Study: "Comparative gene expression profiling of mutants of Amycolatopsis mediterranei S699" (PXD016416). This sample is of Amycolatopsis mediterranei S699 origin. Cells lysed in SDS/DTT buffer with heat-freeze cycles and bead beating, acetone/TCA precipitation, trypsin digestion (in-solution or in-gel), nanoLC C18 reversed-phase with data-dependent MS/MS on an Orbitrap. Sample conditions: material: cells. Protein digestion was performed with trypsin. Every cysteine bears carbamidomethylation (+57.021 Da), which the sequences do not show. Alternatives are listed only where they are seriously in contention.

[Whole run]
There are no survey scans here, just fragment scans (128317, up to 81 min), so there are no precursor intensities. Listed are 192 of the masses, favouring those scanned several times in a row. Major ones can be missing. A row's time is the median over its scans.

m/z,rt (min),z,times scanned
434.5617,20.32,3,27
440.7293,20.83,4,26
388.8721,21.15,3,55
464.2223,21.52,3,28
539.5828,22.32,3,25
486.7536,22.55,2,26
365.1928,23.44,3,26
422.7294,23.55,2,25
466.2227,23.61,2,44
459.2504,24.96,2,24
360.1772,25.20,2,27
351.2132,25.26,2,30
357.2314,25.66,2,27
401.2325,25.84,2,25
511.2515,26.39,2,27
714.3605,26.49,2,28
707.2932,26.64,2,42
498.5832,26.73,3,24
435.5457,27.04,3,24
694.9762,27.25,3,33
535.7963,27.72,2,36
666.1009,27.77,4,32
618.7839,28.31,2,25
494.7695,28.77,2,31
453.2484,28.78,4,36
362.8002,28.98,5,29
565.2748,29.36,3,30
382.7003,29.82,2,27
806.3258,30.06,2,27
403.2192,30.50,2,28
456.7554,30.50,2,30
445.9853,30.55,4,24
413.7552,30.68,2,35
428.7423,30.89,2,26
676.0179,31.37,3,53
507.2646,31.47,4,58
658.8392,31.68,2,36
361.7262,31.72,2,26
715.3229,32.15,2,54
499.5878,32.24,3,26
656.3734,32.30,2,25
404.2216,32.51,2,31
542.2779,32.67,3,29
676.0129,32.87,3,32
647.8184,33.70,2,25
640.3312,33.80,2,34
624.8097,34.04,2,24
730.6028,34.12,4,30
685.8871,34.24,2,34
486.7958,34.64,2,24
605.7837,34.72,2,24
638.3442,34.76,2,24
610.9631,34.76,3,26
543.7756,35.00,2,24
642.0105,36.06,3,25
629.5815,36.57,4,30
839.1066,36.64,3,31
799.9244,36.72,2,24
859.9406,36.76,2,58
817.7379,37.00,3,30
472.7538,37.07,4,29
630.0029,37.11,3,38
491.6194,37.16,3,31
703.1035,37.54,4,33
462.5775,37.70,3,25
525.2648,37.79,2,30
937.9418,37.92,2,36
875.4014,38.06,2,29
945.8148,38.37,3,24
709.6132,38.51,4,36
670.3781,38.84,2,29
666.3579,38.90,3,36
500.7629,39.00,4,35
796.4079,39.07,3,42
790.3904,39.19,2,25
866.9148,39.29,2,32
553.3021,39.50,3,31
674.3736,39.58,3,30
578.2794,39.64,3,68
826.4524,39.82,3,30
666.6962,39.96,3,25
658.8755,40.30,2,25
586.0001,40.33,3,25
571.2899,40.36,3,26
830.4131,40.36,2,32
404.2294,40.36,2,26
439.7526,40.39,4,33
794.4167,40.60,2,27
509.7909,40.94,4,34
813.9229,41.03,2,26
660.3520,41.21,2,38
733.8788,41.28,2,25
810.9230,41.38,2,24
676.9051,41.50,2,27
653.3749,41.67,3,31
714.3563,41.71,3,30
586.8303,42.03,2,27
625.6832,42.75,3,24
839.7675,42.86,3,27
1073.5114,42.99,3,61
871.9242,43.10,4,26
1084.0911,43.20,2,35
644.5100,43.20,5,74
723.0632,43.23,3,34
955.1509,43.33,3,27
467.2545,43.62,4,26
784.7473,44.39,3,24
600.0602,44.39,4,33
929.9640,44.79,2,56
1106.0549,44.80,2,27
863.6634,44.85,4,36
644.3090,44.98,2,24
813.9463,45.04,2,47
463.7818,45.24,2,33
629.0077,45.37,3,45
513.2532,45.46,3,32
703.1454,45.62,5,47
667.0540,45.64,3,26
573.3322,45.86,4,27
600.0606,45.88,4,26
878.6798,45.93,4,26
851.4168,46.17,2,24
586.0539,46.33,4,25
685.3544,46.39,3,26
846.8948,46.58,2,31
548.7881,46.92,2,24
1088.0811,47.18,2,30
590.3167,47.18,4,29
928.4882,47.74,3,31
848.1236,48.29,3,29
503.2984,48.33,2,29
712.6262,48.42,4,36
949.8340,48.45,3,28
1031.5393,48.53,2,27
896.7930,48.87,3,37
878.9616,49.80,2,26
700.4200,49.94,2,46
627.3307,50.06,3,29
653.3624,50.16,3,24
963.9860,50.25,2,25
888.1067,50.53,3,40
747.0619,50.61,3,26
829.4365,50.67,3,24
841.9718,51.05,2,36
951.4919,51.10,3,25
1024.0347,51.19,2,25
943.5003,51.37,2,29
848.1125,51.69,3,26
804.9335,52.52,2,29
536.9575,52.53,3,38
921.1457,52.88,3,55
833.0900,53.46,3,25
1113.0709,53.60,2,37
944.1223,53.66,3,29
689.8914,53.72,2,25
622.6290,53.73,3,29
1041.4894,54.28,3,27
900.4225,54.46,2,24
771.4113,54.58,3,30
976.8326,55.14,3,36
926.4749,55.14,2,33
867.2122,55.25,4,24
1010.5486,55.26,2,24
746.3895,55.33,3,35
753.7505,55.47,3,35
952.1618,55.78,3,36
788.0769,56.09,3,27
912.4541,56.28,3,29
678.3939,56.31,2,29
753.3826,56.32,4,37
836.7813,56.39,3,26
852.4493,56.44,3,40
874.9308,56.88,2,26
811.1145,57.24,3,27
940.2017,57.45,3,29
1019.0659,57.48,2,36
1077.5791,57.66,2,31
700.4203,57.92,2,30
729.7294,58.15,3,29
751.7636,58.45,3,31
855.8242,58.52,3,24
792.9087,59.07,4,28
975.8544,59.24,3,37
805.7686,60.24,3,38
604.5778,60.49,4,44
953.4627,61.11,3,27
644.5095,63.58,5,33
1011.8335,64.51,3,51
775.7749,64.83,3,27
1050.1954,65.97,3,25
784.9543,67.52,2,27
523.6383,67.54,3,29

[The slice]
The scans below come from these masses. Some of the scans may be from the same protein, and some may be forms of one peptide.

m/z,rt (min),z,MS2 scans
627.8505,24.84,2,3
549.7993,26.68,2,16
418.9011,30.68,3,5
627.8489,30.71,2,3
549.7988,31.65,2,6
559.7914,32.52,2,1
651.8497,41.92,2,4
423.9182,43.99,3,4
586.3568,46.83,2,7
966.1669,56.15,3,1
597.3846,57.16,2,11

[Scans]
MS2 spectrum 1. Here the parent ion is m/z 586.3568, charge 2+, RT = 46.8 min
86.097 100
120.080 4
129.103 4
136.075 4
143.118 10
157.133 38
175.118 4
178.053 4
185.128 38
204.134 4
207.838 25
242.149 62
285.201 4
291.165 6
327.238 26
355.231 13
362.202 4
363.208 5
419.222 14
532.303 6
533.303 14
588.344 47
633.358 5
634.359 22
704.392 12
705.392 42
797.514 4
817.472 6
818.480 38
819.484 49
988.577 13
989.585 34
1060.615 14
Peptide call: LAGLLATLGASGK, confident
From: Probable cytosol aminopeptidase (pepA, A0A9R0U7J2)
Explained peaks:
m/z 86.10: imm. L/I
m/z 242.15: b3
m/z 157.13: a2
m/z 185.13: b2
m/z 327.24: a4
m/z 419.22: y5
m/z 355.23: b4
m/z 704.39: y8
m/z 817.47: y9
m/z 532.30: y6
m/z 291.17: y3
m/z 633.36: y7
m/z 204.13: y2
m/z 362.20: y4
m/z 129.10: y1-H2O

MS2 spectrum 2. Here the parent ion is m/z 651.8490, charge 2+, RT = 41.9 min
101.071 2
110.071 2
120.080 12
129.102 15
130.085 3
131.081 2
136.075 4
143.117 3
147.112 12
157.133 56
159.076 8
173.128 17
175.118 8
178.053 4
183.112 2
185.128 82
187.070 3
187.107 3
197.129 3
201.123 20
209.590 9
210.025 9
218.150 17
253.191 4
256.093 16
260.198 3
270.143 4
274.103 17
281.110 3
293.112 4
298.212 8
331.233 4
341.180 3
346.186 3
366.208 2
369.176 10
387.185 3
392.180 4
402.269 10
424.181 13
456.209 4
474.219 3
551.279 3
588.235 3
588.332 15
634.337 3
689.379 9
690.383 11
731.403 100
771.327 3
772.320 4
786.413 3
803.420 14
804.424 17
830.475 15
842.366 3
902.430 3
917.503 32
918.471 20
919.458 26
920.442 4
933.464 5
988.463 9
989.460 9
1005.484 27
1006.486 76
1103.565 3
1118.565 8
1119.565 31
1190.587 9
Peptide call: LALSDNTGEALAK, confident
From: Probable cytosol aminopeptidase (pepA, A0A9R0U7J2)
Explained peaks:
m/z 185.13: b2
m/z 157.13: a2
m/z 1005.48: y10
m/z 201.12: y2-NH3
m/z 218.15: y2
m/z 129.10: y1-H2O
m/z 588.33: y6
m/z 803.42: y8
m/z 147.11: y1
m/z 402.27: y4
m/z 689.38: y7
m/z 989.46: y10-NH3 isotope
m/z 988.46: y10-NH3
m/z 1118.57: y11
m/z 298.21: b3
m/z 331.23: y3
m/z 130.09: y1-NH3
m/z 387.19: internal ALSD

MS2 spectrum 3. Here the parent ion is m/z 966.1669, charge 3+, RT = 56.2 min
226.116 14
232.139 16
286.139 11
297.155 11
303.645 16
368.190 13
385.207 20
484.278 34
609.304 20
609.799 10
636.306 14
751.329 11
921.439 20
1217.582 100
Peptide call: ADVVVIGTLAGEDGPVLAPGAAAVDAAFDGR at M+2, fairly confident
From: Probable cytosol aminopeptidase (pepA, A0A9R0U7J2)
Explained peaks:
m/z 1217.58: y13
m/z 484.28: b5
m/z 609.30: y13(2+)
m/z 385.21: b4
m/z 921.44: y9
m/z 232.14: y2
m/z 636.31: y6
m/z 226.12: internal APG
m/z 368.19: internal PGAAA
m/z 297.16: internal APGA
m/z 751.33: y7
m/z 286.14: b3

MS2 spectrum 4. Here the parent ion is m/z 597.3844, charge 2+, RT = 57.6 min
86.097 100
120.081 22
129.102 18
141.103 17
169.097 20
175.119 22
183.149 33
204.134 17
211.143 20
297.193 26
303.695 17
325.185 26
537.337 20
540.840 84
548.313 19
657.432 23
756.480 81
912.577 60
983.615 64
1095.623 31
Peptide call: LPAGVVLAVGLGK, fairly confident
From: Probable cytosol aminopeptidase (pepA, A0A9R0U7J2)
Explained peaks:
m/z 86.10: imm. L/I
m/z 540.84: y12(2+)
m/z 983.62: y11
m/z 912.58: y10
m/z 183.15: a2
m/z 325.19: internal PAGV
m/z 657.43: y7
m/z 537.34: b6
m/z 169.10: internal PA
m/z 211.14: b2
m/z 129.10: y1-H2O
m/z 204.13: y2
m/z 141.10: internal PA-CO

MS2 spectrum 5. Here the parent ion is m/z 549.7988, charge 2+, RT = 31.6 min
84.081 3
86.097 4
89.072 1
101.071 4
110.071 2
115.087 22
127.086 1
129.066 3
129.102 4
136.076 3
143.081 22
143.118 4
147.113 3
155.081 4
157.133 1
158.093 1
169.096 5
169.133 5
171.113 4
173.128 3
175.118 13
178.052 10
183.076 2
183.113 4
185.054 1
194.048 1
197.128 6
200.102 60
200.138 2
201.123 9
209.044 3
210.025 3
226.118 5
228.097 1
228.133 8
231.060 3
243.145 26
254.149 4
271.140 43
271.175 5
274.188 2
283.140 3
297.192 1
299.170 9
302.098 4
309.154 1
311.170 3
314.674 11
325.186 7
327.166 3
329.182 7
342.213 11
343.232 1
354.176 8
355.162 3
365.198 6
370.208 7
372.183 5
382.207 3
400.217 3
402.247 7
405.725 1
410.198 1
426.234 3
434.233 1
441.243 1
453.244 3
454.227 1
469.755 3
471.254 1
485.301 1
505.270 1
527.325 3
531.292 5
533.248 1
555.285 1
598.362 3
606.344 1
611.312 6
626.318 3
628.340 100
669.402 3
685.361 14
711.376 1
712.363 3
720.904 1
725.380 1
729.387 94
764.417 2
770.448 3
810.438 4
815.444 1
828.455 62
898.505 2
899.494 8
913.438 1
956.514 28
Peptide call: AAGAVTPEQVR, confident
From: Probable cytosol aminopeptidase (pepA, A0A9R0U7J2)
Explained peaks:
m/z 628.34: y5
m/z 729.39: y6
m/z 828.46: y7
m/z 200.10: b3
m/z 271.14: b4
m/z 956.51: y9
m/z 243.15: a4
m/z 143.08: b2
m/z 115.09: a2
m/z 175.12: y1
m/z 342.21: a5
m/z 314.67: y5(2+)
m/z 299.17: internal AGAV
m/z 201.12: internal VT
m/z 899.49: y8
m/z 228.13: internal QV
m/z 329.18: internal GAVT
m/z 370.21: b5
m/z 402.25: y3
m/z 365.20: y6(2+)
m/z 611.31: y5-NH3
m/z 531.29: y4
m/z 101.07: imm. Q
m/z 143.12: internal AV-CO
m/z 171.11: internal AV
m/z 183.11: internal VT-H2O
m/z 810.44: y7-H2O
m/z 129.07: internal AG
m/z 355.16: internal PEQ
m/z 173.13: internal VT-CO
m/z 712.36: y6-NH3
m/z 453.24: b6-H2O
m/z 469.76: y9-H2O(2+)
m/z 200.14: internal QV-CO
m/z 274.19: y2
m/z 711.38: y6-H2O
m/z 471.25: b6
m/z 158.09: y1-NH3
m/z 405.73: y7-H2O(2+)
m/z 454.23: internal PEQV
m/z 505.27: y10-H2O(2+)
m/z 441.24: y8-H2O(2+)
Apparently also in the isolation window: AQQTAAPLAAR/2 at m/z 549.31, with y5 527.33, y6 598.36, y7 669.40, y8 770.45, y9 898.51

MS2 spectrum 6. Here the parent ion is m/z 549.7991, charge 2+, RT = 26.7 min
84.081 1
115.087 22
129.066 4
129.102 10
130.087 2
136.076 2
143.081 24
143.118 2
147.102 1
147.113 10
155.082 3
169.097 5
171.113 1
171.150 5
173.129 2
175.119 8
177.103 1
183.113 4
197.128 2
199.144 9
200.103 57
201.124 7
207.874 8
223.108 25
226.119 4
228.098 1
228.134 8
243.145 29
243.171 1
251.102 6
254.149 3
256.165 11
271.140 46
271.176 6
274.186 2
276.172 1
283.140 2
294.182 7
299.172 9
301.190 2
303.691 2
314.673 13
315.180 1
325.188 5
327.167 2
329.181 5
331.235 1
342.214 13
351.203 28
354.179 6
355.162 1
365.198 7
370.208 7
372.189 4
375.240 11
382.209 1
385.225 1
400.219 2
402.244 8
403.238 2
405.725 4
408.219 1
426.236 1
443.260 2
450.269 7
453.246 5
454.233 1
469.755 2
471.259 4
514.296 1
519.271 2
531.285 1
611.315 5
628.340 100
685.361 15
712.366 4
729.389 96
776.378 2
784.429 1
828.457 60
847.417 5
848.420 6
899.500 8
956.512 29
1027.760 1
The same precursor as scan 5, but 5 min earlier. Shared peaks include that scan's y4, y5, y5(2+), y6, y6(2+), y7, y8 and y9.
Peptide call: AAGAVTPEQVR, confident
From: Probable cytosol aminopeptidase (pepA, A0A9R0U7J2)
Explained peaks:
m/z 628.34: y5
m/z 729.39: y6
m/z 828.46: y7
m/z 200.10: b3
m/z 271.14: b4
m/z 243.15: a4
m/z 956.51: y9
m/z 143.08: b2
m/z 115.09: a2
m/z 342.21: a5
m/z 314.67: y5(2+)
m/z 299.17: internal AGAV
m/z 899.50: y8
m/z 228.13: internal QV
m/z 175.12: y1
m/z 402.24: y3
m/z 370.21: b5
m/z 201.12: internal VT
m/z 365.20: y6(2+)
m/z 329.18: internal GAVT
m/z 453.25: b6-H2O
m/z 611.32: y5-NH3
m/z 129.07: internal AG
m/z 471.26: b6
m/z 183.11: internal VT-H2O
m/z 712.37: y6-NH3
m/z 405.73: y7-H2O(2+)
m/z 143.12: internal AV-CO
m/z 274.19: y2
m/z 443.26: a6
m/z 469.76: y9-H2O(2+)
m/z 173.13: internal VT-CO
m/z 171.11: internal AV
m/z 355.16: internal PEQ
m/z 531.29: y4

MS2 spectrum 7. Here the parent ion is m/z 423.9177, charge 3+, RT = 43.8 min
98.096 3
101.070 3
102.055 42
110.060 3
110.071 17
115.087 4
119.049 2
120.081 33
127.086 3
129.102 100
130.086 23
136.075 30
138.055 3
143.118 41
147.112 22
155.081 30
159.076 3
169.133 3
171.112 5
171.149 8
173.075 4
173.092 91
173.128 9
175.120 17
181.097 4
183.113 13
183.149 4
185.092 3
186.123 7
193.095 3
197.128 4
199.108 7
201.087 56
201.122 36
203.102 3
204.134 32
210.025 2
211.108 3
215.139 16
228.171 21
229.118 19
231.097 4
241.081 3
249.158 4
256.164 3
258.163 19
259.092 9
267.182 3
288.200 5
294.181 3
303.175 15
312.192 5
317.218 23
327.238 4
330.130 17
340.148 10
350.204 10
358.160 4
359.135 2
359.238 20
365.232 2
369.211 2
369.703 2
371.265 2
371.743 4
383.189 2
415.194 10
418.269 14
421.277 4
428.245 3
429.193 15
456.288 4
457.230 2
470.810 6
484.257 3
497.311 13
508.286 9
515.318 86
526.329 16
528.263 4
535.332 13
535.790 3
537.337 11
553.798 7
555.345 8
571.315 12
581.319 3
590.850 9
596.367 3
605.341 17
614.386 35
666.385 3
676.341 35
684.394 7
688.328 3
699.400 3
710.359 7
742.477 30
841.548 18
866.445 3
Peptide call: AEEVVKVPTLGK, confident
From: Probable cytosol aminopeptidase (pepA, A0A9R0U7J2)
Explained peaks:
m/z 129.10: y1-H2O
m/z 173.09: a2
m/z 515.32: y5
m/z 201.09: b2
m/z 102.06: imm. E
m/z 143.12: internal LG-CO
m/z 201.12: y4-NH3(2+)
m/z 614.39: y6
m/z 204.13: y2
m/z 742.48: y7
m/z 317.22: y3
m/z 130.09: y1-NH3
m/z 147.11: y1
m/z 228.17: internal VK
m/z 258.16: y5(2+)
m/z 229.12: internal EV
m/z 841.55: y8
m/z 330.13: b3
m/z 526.33: y10-H2O(2+)
m/z 215.14: internal TL
m/z 429.19: b4
m/z 418.27: y4
m/z 535.33: y10(2+)
m/z 497.31: y5-H2O
m/z 340.15: internal EEV-H2O
m/z 259.09: internal EE
m/z 590.85: y11-H2O(2+)
m/z 186.12: y2-H2O
m/z 553.80: b11-NH3(2+)
m/z 199.11: internal PT
m/z 470.81: y9(2+)
m/z 171.11: internal LG
m/z 312.19: internal PTL
m/z 358.16: internal EEV
m/z 421.28: y8(2+)
m/z 528.26: b5
m/z 231.10: internal EE-CO
m/z 197.13: internal VP
m/z 249.16: y5-H2O(2+)
m/z 371.74: y7(2+)
m/z 327.24: internal VVK
m/z 181.10: internal PT-H2O
m/z 294.18: internal PTL-H2O
m/z 596.37: y6-H2O
m/z 241.08: internal EE-H2O
m/z 169.13: internal VP-CO
m/z 211.11: internal EV-H2O
m/z 457.23: internal EEVV
m/z 369.21: b7-H2O(2+)
m/z 369.70: b7-NH3(2+)

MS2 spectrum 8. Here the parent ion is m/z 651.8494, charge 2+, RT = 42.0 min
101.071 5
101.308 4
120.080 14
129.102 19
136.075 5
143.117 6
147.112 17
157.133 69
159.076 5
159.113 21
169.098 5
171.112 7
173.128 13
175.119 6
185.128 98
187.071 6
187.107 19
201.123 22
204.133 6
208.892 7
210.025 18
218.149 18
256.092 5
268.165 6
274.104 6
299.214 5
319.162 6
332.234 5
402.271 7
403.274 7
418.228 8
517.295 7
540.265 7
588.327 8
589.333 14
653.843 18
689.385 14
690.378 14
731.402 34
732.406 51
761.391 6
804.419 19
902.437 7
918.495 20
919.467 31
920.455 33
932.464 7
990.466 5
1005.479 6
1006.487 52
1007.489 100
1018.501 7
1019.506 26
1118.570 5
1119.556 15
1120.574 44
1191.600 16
The same precursor as scan 2 and at about the same time. Shared peaks include scan 2's b2, y1, y2, y4, y6, y7, y10 and y11.
Peptide call: LALSDNTGEALAK, confident
From: Probable cytosol aminopeptidase (pepA, A0A9R0U7J2)
Explained peaks:
m/z 185.13: b2
m/z 157.13: a2
m/z 201.12: y2-NH3
m/z 129.10: y1-H2O
m/z 218.15: y2
m/z 147.11: y1
m/z 689.39: y7
m/z 588.33: y6
m/z 402.27: y4
m/z 1005.48: y10
m/z 1118.57: y11

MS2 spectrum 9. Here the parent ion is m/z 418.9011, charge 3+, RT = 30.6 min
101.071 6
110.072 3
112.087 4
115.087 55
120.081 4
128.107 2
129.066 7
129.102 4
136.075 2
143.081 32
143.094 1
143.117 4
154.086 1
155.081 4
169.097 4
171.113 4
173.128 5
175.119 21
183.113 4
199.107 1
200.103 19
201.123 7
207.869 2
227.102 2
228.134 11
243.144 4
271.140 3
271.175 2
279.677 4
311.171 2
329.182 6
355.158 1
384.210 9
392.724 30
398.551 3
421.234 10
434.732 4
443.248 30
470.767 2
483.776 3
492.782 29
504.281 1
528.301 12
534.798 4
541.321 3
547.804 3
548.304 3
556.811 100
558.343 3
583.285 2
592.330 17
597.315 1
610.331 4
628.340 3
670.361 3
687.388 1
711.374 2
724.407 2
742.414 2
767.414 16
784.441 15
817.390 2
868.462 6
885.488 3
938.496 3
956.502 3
Relative to scan 6, this peptide measures about 156.10 Da heavier. The peaks in common include scan 6's b2, b3, b4 and y1. Moved by the same mass, divided by the ion's charge: that scan's y3 to 558.34 (y4 here), y4 to 687.39 (y5 here), y5 to 784.44 (y6 here), y5(2+) to 392.72 (y6(2+) here), y6 to 885.49 (y7 here).
Peptide call: AAGAVTPEQVRR, confident
From: Probable cytosol aminopeptidase (pepA, A0A9R0U7J2)
Explained peaks:
m/z 556.81: y10(2+)
m/z 115.09: a2
m/z 143.08: b2
m/z 443.25: y7(2+)
m/z 392.72: y6(2+)
m/z 492.78: y8(2+)
m/z 175.12: y1
m/z 200.10: b3
m/z 592.33: y11(2+)
m/z 767.41: y6-NH3
m/z 784.44: y6
m/z 528.30: y9(2+)
m/z 228.13: internal QV
m/z 384.21: y6-NH3(2+)
m/z 129.07: internal AG
m/z 201.12: internal VT
m/z 329.18: internal GAVT
m/z 868.46: y7-NH3
m/z 101.07: imm. Q
m/z 173.13: internal VT-CO
m/z 279.68: y4(2+)
m/z 243.14: a4
m/z 183.11: internal VT-H2O
m/z 610.33: internal PEQVR
m/z 434.73: y7-NH3(2+)
m/z 143.12: internal AV-CO
m/z 112.09: imm. R-NH3
m/z 171.11: internal AV
m/z 885.49: y7
m/z 548.30: y10-H2O(2+) isotope
m/z 271.14: b4
m/z 547.80: y10-H2O(2+)
m/z 483.78: y8-H2O(2+)
m/z 558.34: y4
m/z 670.36: y5-NH3
m/z 541.32: y4-NH3
m/z 227.10: internal PE
m/z 687.39: y5
m/z 199.11: internal TP
m/z 355.16: internal PEQ

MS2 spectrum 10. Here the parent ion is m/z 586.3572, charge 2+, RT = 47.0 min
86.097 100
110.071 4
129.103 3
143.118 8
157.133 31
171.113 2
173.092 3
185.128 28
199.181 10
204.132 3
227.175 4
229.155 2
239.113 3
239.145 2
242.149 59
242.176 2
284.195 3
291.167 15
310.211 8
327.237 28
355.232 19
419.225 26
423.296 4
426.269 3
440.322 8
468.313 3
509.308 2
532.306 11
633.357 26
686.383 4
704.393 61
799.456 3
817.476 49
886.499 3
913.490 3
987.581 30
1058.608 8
Same precursor as scan 1 and at about the same time. Shared peaks include scan 1's b4, y2, y3, y5, y6, y7, y8 and y9.
Peptide call: LAGLLATLGASGK, confident
From: Probable cytosol aminopeptidase (pepA, A0A9R0U7J2)
Explained peaks:
m/z 86.10: imm. L/I
m/z 704.39: y8
m/z 242.15: b3
m/z 817.48: y9
m/z 157.13: a2
m/z 987.58: y11
m/z 185.13: b2
m/z 327.24: a4
m/z 419.23: y5
m/z 633.36: y7
m/z 355.23: b4
m/z 291.17: y3
m/z 532.31: y6
m/z 199.18: internal LL-CO
m/z 143.12: internal GL-CO
m/z 1058.61: y12
m/z 440.32: a5
m/z 686.38: y8-H2O
m/z 227.18: internal LL
m/z 799.46: y9-H2O
m/z 284.20: internal GLL
m/z 204.13: y2
m/z 173.09: internal AT
m/z 468.31: b5
m/z 129.10: y1-H2O
m/z 171.11: internal GL

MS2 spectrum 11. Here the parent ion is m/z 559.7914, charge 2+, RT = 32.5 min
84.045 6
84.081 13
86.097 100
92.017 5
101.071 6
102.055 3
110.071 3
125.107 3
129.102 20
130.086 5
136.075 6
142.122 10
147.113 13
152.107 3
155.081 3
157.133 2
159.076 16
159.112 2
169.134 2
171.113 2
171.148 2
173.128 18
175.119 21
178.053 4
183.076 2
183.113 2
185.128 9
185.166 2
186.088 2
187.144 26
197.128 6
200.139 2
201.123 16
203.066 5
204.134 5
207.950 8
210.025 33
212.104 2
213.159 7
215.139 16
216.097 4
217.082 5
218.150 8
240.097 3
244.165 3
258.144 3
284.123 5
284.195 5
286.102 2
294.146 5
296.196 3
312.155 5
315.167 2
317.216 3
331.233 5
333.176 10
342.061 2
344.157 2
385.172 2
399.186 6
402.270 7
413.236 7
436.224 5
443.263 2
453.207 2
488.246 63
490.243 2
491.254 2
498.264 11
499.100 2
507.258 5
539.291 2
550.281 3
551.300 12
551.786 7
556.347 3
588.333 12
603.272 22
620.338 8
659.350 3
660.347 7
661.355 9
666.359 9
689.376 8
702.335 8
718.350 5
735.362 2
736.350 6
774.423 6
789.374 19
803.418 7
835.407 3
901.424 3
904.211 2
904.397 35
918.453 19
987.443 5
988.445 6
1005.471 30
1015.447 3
Against scan 2, the neutral mass is about 184.12 Da lighter. Recurring here: that scan's y1, y2, y3, y4, y6, y7 and y8.
Peptide call: LSDNTGEALAK, fairly confident
From: Probable cytosol aminopeptidase (pepA, A0A9R0U7J2)
Explained peaks:
m/z 86.10: imm. L/I
m/z 129.10: y1-H2O
m/z 918.45: y9
m/z 173.13: a2
m/z 201.12: b2
m/z 147.11: y1
m/z 84.08: imm. K-NH3
m/z 588.33: y6
m/z 689.38: y7
m/z 218.15: y2
m/z 803.42: y8
m/z 402.27: y4
m/z 84.05: imm. E-H2O
m/z 130.09: y1-NH3
m/z 331.23: y3
m/z 102.06: imm. E
m/z 901.42: b9
m/z 183.11: b2-H2O
m/z 200.14: y2-H2O

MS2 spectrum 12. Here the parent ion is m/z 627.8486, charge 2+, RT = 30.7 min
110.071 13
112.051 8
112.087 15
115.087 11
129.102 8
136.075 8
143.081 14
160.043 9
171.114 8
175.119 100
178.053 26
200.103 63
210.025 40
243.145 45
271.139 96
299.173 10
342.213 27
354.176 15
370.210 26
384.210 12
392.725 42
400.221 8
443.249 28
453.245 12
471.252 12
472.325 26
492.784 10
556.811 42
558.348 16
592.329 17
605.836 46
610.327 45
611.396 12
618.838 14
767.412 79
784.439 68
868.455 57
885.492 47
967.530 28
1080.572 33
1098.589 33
Same neutral mass as scan 9, at another charge and at about the same time. Recurring here: that scan's y4, y6, y6(2+), y7, y7(2+), y8(2+), y10(2+) and y11(2+).
Peptide call: AAGAVTPEQVRR, confident
From: Probable cytosol aminopeptidase (pepA, A0A9R0U7J2)
Explained peaks:
m/z 175.12: y1
m/z 271.14: b4
m/z 767.41: y6-NH3
m/z 784.44: y6
m/z 200.10: b3
m/z 868.46: y7-NH3
m/z 885.49: y7
m/z 610.33: internal PEQVR
m/z 243.15: a4
m/z 556.81: y10(2+)
m/z 392.73: y6(2+)
m/z 1080.57: b11
m/z 967.53: y8-NH3
m/z 443.25: y7(2+)
m/z 342.21: a5
m/z 370.21: b5
m/z 592.33: y11(2+)
m/z 558.35: y4
m/z 112.09: imm. R-NH3
m/z 618.84: parent-H2O(2+)
m/z 143.08: b2
m/z 453.25: b6-H2O
m/z 384.21: y6-NH3(2+)
m/z 471.25: b6
m/z 115.09: a2
m/z 492.78: y8(2+)
m/z 299.17: internal AGAV
m/z 171.11: internal AV

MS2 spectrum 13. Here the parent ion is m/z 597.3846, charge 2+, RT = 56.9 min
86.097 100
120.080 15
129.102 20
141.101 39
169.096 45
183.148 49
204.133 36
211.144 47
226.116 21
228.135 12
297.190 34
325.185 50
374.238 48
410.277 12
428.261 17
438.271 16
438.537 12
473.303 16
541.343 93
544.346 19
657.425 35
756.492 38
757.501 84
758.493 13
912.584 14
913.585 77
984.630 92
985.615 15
Same precursor as scan 4. The peaks in common include that scan's b2, y2, y7 and y10.
Peptide call: LPAGVVLAVGLGK, confident
From: Probable cytosol aminopeptidase (pepA, A0A9R0U7J2)
Explained peaks:
m/z 86.10: imm. L/I
m/z 325.19: internal PAGV
m/z 183.15: a2
m/z 374.24: y4
m/z 211.14: b2
m/z 756.49: y8
m/z 204.13: y2
m/z 657.43: y7
m/z 226.12: internal PAG
m/z 129.10: y1-H2O
m/z 544.35: y6
m/z 438.27: b5
m/z 473.30: y5
m/z 912.58: y10
m/z 228.14: internal AGV
m/z 410.28: a5

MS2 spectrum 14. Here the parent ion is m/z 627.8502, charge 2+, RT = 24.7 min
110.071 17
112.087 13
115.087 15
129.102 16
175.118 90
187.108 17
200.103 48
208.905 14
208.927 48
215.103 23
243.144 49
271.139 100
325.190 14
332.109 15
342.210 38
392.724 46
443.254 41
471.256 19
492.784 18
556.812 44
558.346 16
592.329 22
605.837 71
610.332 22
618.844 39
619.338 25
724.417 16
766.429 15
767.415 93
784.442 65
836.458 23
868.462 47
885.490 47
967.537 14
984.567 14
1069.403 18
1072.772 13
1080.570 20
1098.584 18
Same precursor as scan 12, but 6 min earlier. The peaks in common include that scan's y4, y6, y6(2+), y7, y7(2+), y8(2+), y10(2+) and y11(2+).
Peptide call: AAGAVTPEQVRR, confident
From: Probable cytosol aminopeptidase (pepA, A0A9R0U7J2)
Explained peaks:
m/z 271.14: b4
m/z 767.42: y6-NH3
m/z 175.12: y1
m/z 784.44: y6
m/z 243.14: a4
m/z 200.10: b3
m/z 868.46: y7-NH3
m/z 885.49: y7
m/z 392.72: y6(2+)
m/z 556.81: y10(2+)
m/z 443.25: y7(2+)
m/z 618.84: parent-H2O(2+)
m/z 619.34: parent-NH3(2+)
m/z 592.33: y11(2+)
m/z 610.33: internal PEQVR
m/z 1080.57: b11
m/z 471.26: b6
m/z 492.78: y8(2+)
m/z 558.35: y4
m/z 115.09: a2
m/z 766.43: y6-H2O
m/z 967.54: y8-NH3
m/z 984.57: y8
m/z 112.09: imm. R-NH3

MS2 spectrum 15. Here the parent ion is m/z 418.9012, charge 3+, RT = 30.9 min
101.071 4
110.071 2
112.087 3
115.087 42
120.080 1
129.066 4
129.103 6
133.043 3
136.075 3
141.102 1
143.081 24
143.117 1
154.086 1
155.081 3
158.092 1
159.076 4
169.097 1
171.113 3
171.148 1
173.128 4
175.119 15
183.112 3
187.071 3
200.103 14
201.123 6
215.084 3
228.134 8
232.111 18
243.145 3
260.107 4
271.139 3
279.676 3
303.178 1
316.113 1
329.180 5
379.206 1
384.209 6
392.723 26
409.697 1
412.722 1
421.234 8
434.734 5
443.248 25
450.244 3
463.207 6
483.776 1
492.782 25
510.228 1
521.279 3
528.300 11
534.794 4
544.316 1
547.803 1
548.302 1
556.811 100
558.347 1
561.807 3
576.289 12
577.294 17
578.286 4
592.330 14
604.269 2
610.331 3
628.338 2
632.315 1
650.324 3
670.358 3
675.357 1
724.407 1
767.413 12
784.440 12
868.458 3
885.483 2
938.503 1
Same precursor as scan 9 and at about the same time. Shared peaks include scan 9's y6, y6(2+), y7, y7(2+), y8(2+), y9(2+), y10(2+) and y11(2+).
Peptide call: AAGAVTPEQVRR, confident
From: Probable cytosol aminopeptidase (pepA, A0A9R0U7J2)
Explained peaks:
m/z 556.81: y10(2+)
m/z 115.09: a2
m/z 392.72: y6(2+)
m/z 443.25: y7(2+)
m/z 492.78: y8(2+)
m/z 143.08: b2
m/z 175.12: y1
m/z 200.10: b3
m/z 592.33: y11(2+)
m/z 767.41: y6-NH3
m/z 784.44: y6
m/z 528.30: y9(2+)
m/z 228.13: internal QV
m/z 201.12: internal VT
m/z 384.21: y6-NH3(2+)
m/z 329.18: internal GAVT
m/z 434.73: y7-NH3(2+)
m/z 101.07: imm. Q
m/z 173.13: internal VT-CO
m/z 129.07: internal AG
m/z 868.46: y7-NH3
m/z 610.33: internal PEQVR
m/z 183.11: internal VT-H2O
m/z 171.11: internal AV
m/z 670.36: y5-NH3
m/z 112.09: imm. R-NH3
m/z 243.15: a4
m/z 271.14: b4
m/z 279.68: y4(2+)
m/z 885.48: y7
m/z 548.30: y10-NH3(2+)
m/z 143.12: internal AV-CO
m/z 483.78: y8-H2O(2+)
m/z 547.80: y10-H2O(2+)
m/z 558.35: y4
m/z 158.09: y1-NH3

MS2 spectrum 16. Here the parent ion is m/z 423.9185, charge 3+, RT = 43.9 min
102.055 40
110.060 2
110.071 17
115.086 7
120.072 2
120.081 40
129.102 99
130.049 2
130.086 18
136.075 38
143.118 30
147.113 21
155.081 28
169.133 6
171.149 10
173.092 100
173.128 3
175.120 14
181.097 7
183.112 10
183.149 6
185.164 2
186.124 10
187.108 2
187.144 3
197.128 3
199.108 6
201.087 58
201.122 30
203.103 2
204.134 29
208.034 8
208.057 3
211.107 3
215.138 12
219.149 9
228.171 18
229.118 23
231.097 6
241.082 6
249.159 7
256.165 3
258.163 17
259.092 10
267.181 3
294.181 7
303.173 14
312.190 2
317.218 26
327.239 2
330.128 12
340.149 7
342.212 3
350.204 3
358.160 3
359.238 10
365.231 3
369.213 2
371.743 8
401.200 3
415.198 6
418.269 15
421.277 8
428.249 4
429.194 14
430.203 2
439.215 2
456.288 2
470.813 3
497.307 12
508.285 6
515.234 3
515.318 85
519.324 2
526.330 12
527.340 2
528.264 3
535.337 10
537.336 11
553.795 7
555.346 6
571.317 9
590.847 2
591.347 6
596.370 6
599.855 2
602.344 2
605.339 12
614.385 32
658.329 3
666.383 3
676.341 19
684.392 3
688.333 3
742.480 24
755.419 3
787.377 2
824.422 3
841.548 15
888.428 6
The same precursor as scan 7 and at about the same time. Recurring here: that scan's y5(2+), y6, y7, y7(2+), y8, y8(2+), y9(2+) and y10(2+).
Peptide call: AEEVVKVPTLGK, confident
From: Probable cytosol aminopeptidase (pepA, A0A9R0U7J2)
Explained peaks:
m/z 173.09: a2
m/z 129.10: y1-H2O
m/z 515.32: y5
m/z 201.09: b2
m/z 102.06: imm. E
m/z 614.39: y6
m/z 201.12: y4-NH3(2+)
m/z 204.13: y2
m/z 317.22: y3
m/z 742.48: y7
m/z 229.12: internal EV
m/z 147.11: y1
m/z 228.17: internal VK
m/z 130.09: y1-NH3
m/z 258.16: y5(2+)
m/z 418.27: y4
m/z 841.55: y8
m/z 429.19: b4
m/z 330.13: b3
m/z 526.33: y10-H2O(2+)
m/z 215.14: internal TL
m/z 497.31: y5-H2O
m/z 186.12: y2-H2O
m/z 535.34: y10(2+)
m/z 259.09: internal EE
m/z 421.28: y8(2+)
m/z 371.74: y7(2+)
m/z 249.16: y5-H2O(2+)
m/z 340.15: internal EEV-H2O
m/z 294.18: internal PTL-H2O
m/z 181.10: internal PT-H2O
m/z 231.10: internal EE-CO
m/z 169.13: internal VP-CO
m/z 591.35: y11-NH3(2+)
m/z 241.08: internal EE-H2O
m/z 596.37: y6-H2O
m/z 199.11: internal PT
m/z 528.26: b5
m/z 470.81: y9(2+)
m/z 401.20: a4
m/z 197.13: internal VP
m/z 187.14: internal TL-CO
m/z 358.16: internal EEV
m/z 211.11: internal EV-H2O
m/z 599.86: y11(2+)
m/z 312.19: internal PTL
m/z 369.21: b7-H2O(2+)
m/z 187.11: y2-NH3
m/z 590.85: y11-H2O(2+)
m/z 327.24: internal VVK

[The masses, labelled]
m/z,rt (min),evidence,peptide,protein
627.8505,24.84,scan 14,AAGAVTPEQVRR,pepA
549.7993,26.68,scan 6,AAGAVTPEQVR,pepA
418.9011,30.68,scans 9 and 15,AAGAVTPEQVRR,pepA
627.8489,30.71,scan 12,AAGAVTPEQVRR,pepA
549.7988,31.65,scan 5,AAGAVTPEQVR,pepA
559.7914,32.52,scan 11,LSDNTGEALAK,pepA
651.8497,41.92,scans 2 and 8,LALSDNTGEALAK,pepA
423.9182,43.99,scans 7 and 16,AEEVVKVPTLGK,pepA
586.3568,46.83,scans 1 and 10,LAGLLATLGASGK,pepA
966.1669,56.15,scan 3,ADVVVIGTLAGEDGPVLAPGAAAVDAAFDGR at M+2,pepA
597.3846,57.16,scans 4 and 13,LPAGVVLAVGLGK,pepA

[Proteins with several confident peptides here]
- Scans 1, 2, 3, 4, 5, 6, 7, 8, 9, 10, 11, 12, 13, 14, 15 and 16: 8 peptides of Probable cytosol aminopeptidase (pepA, A0A9R0U7J2). These scans cover residues 6-18 and 21-101 of its 499 residues.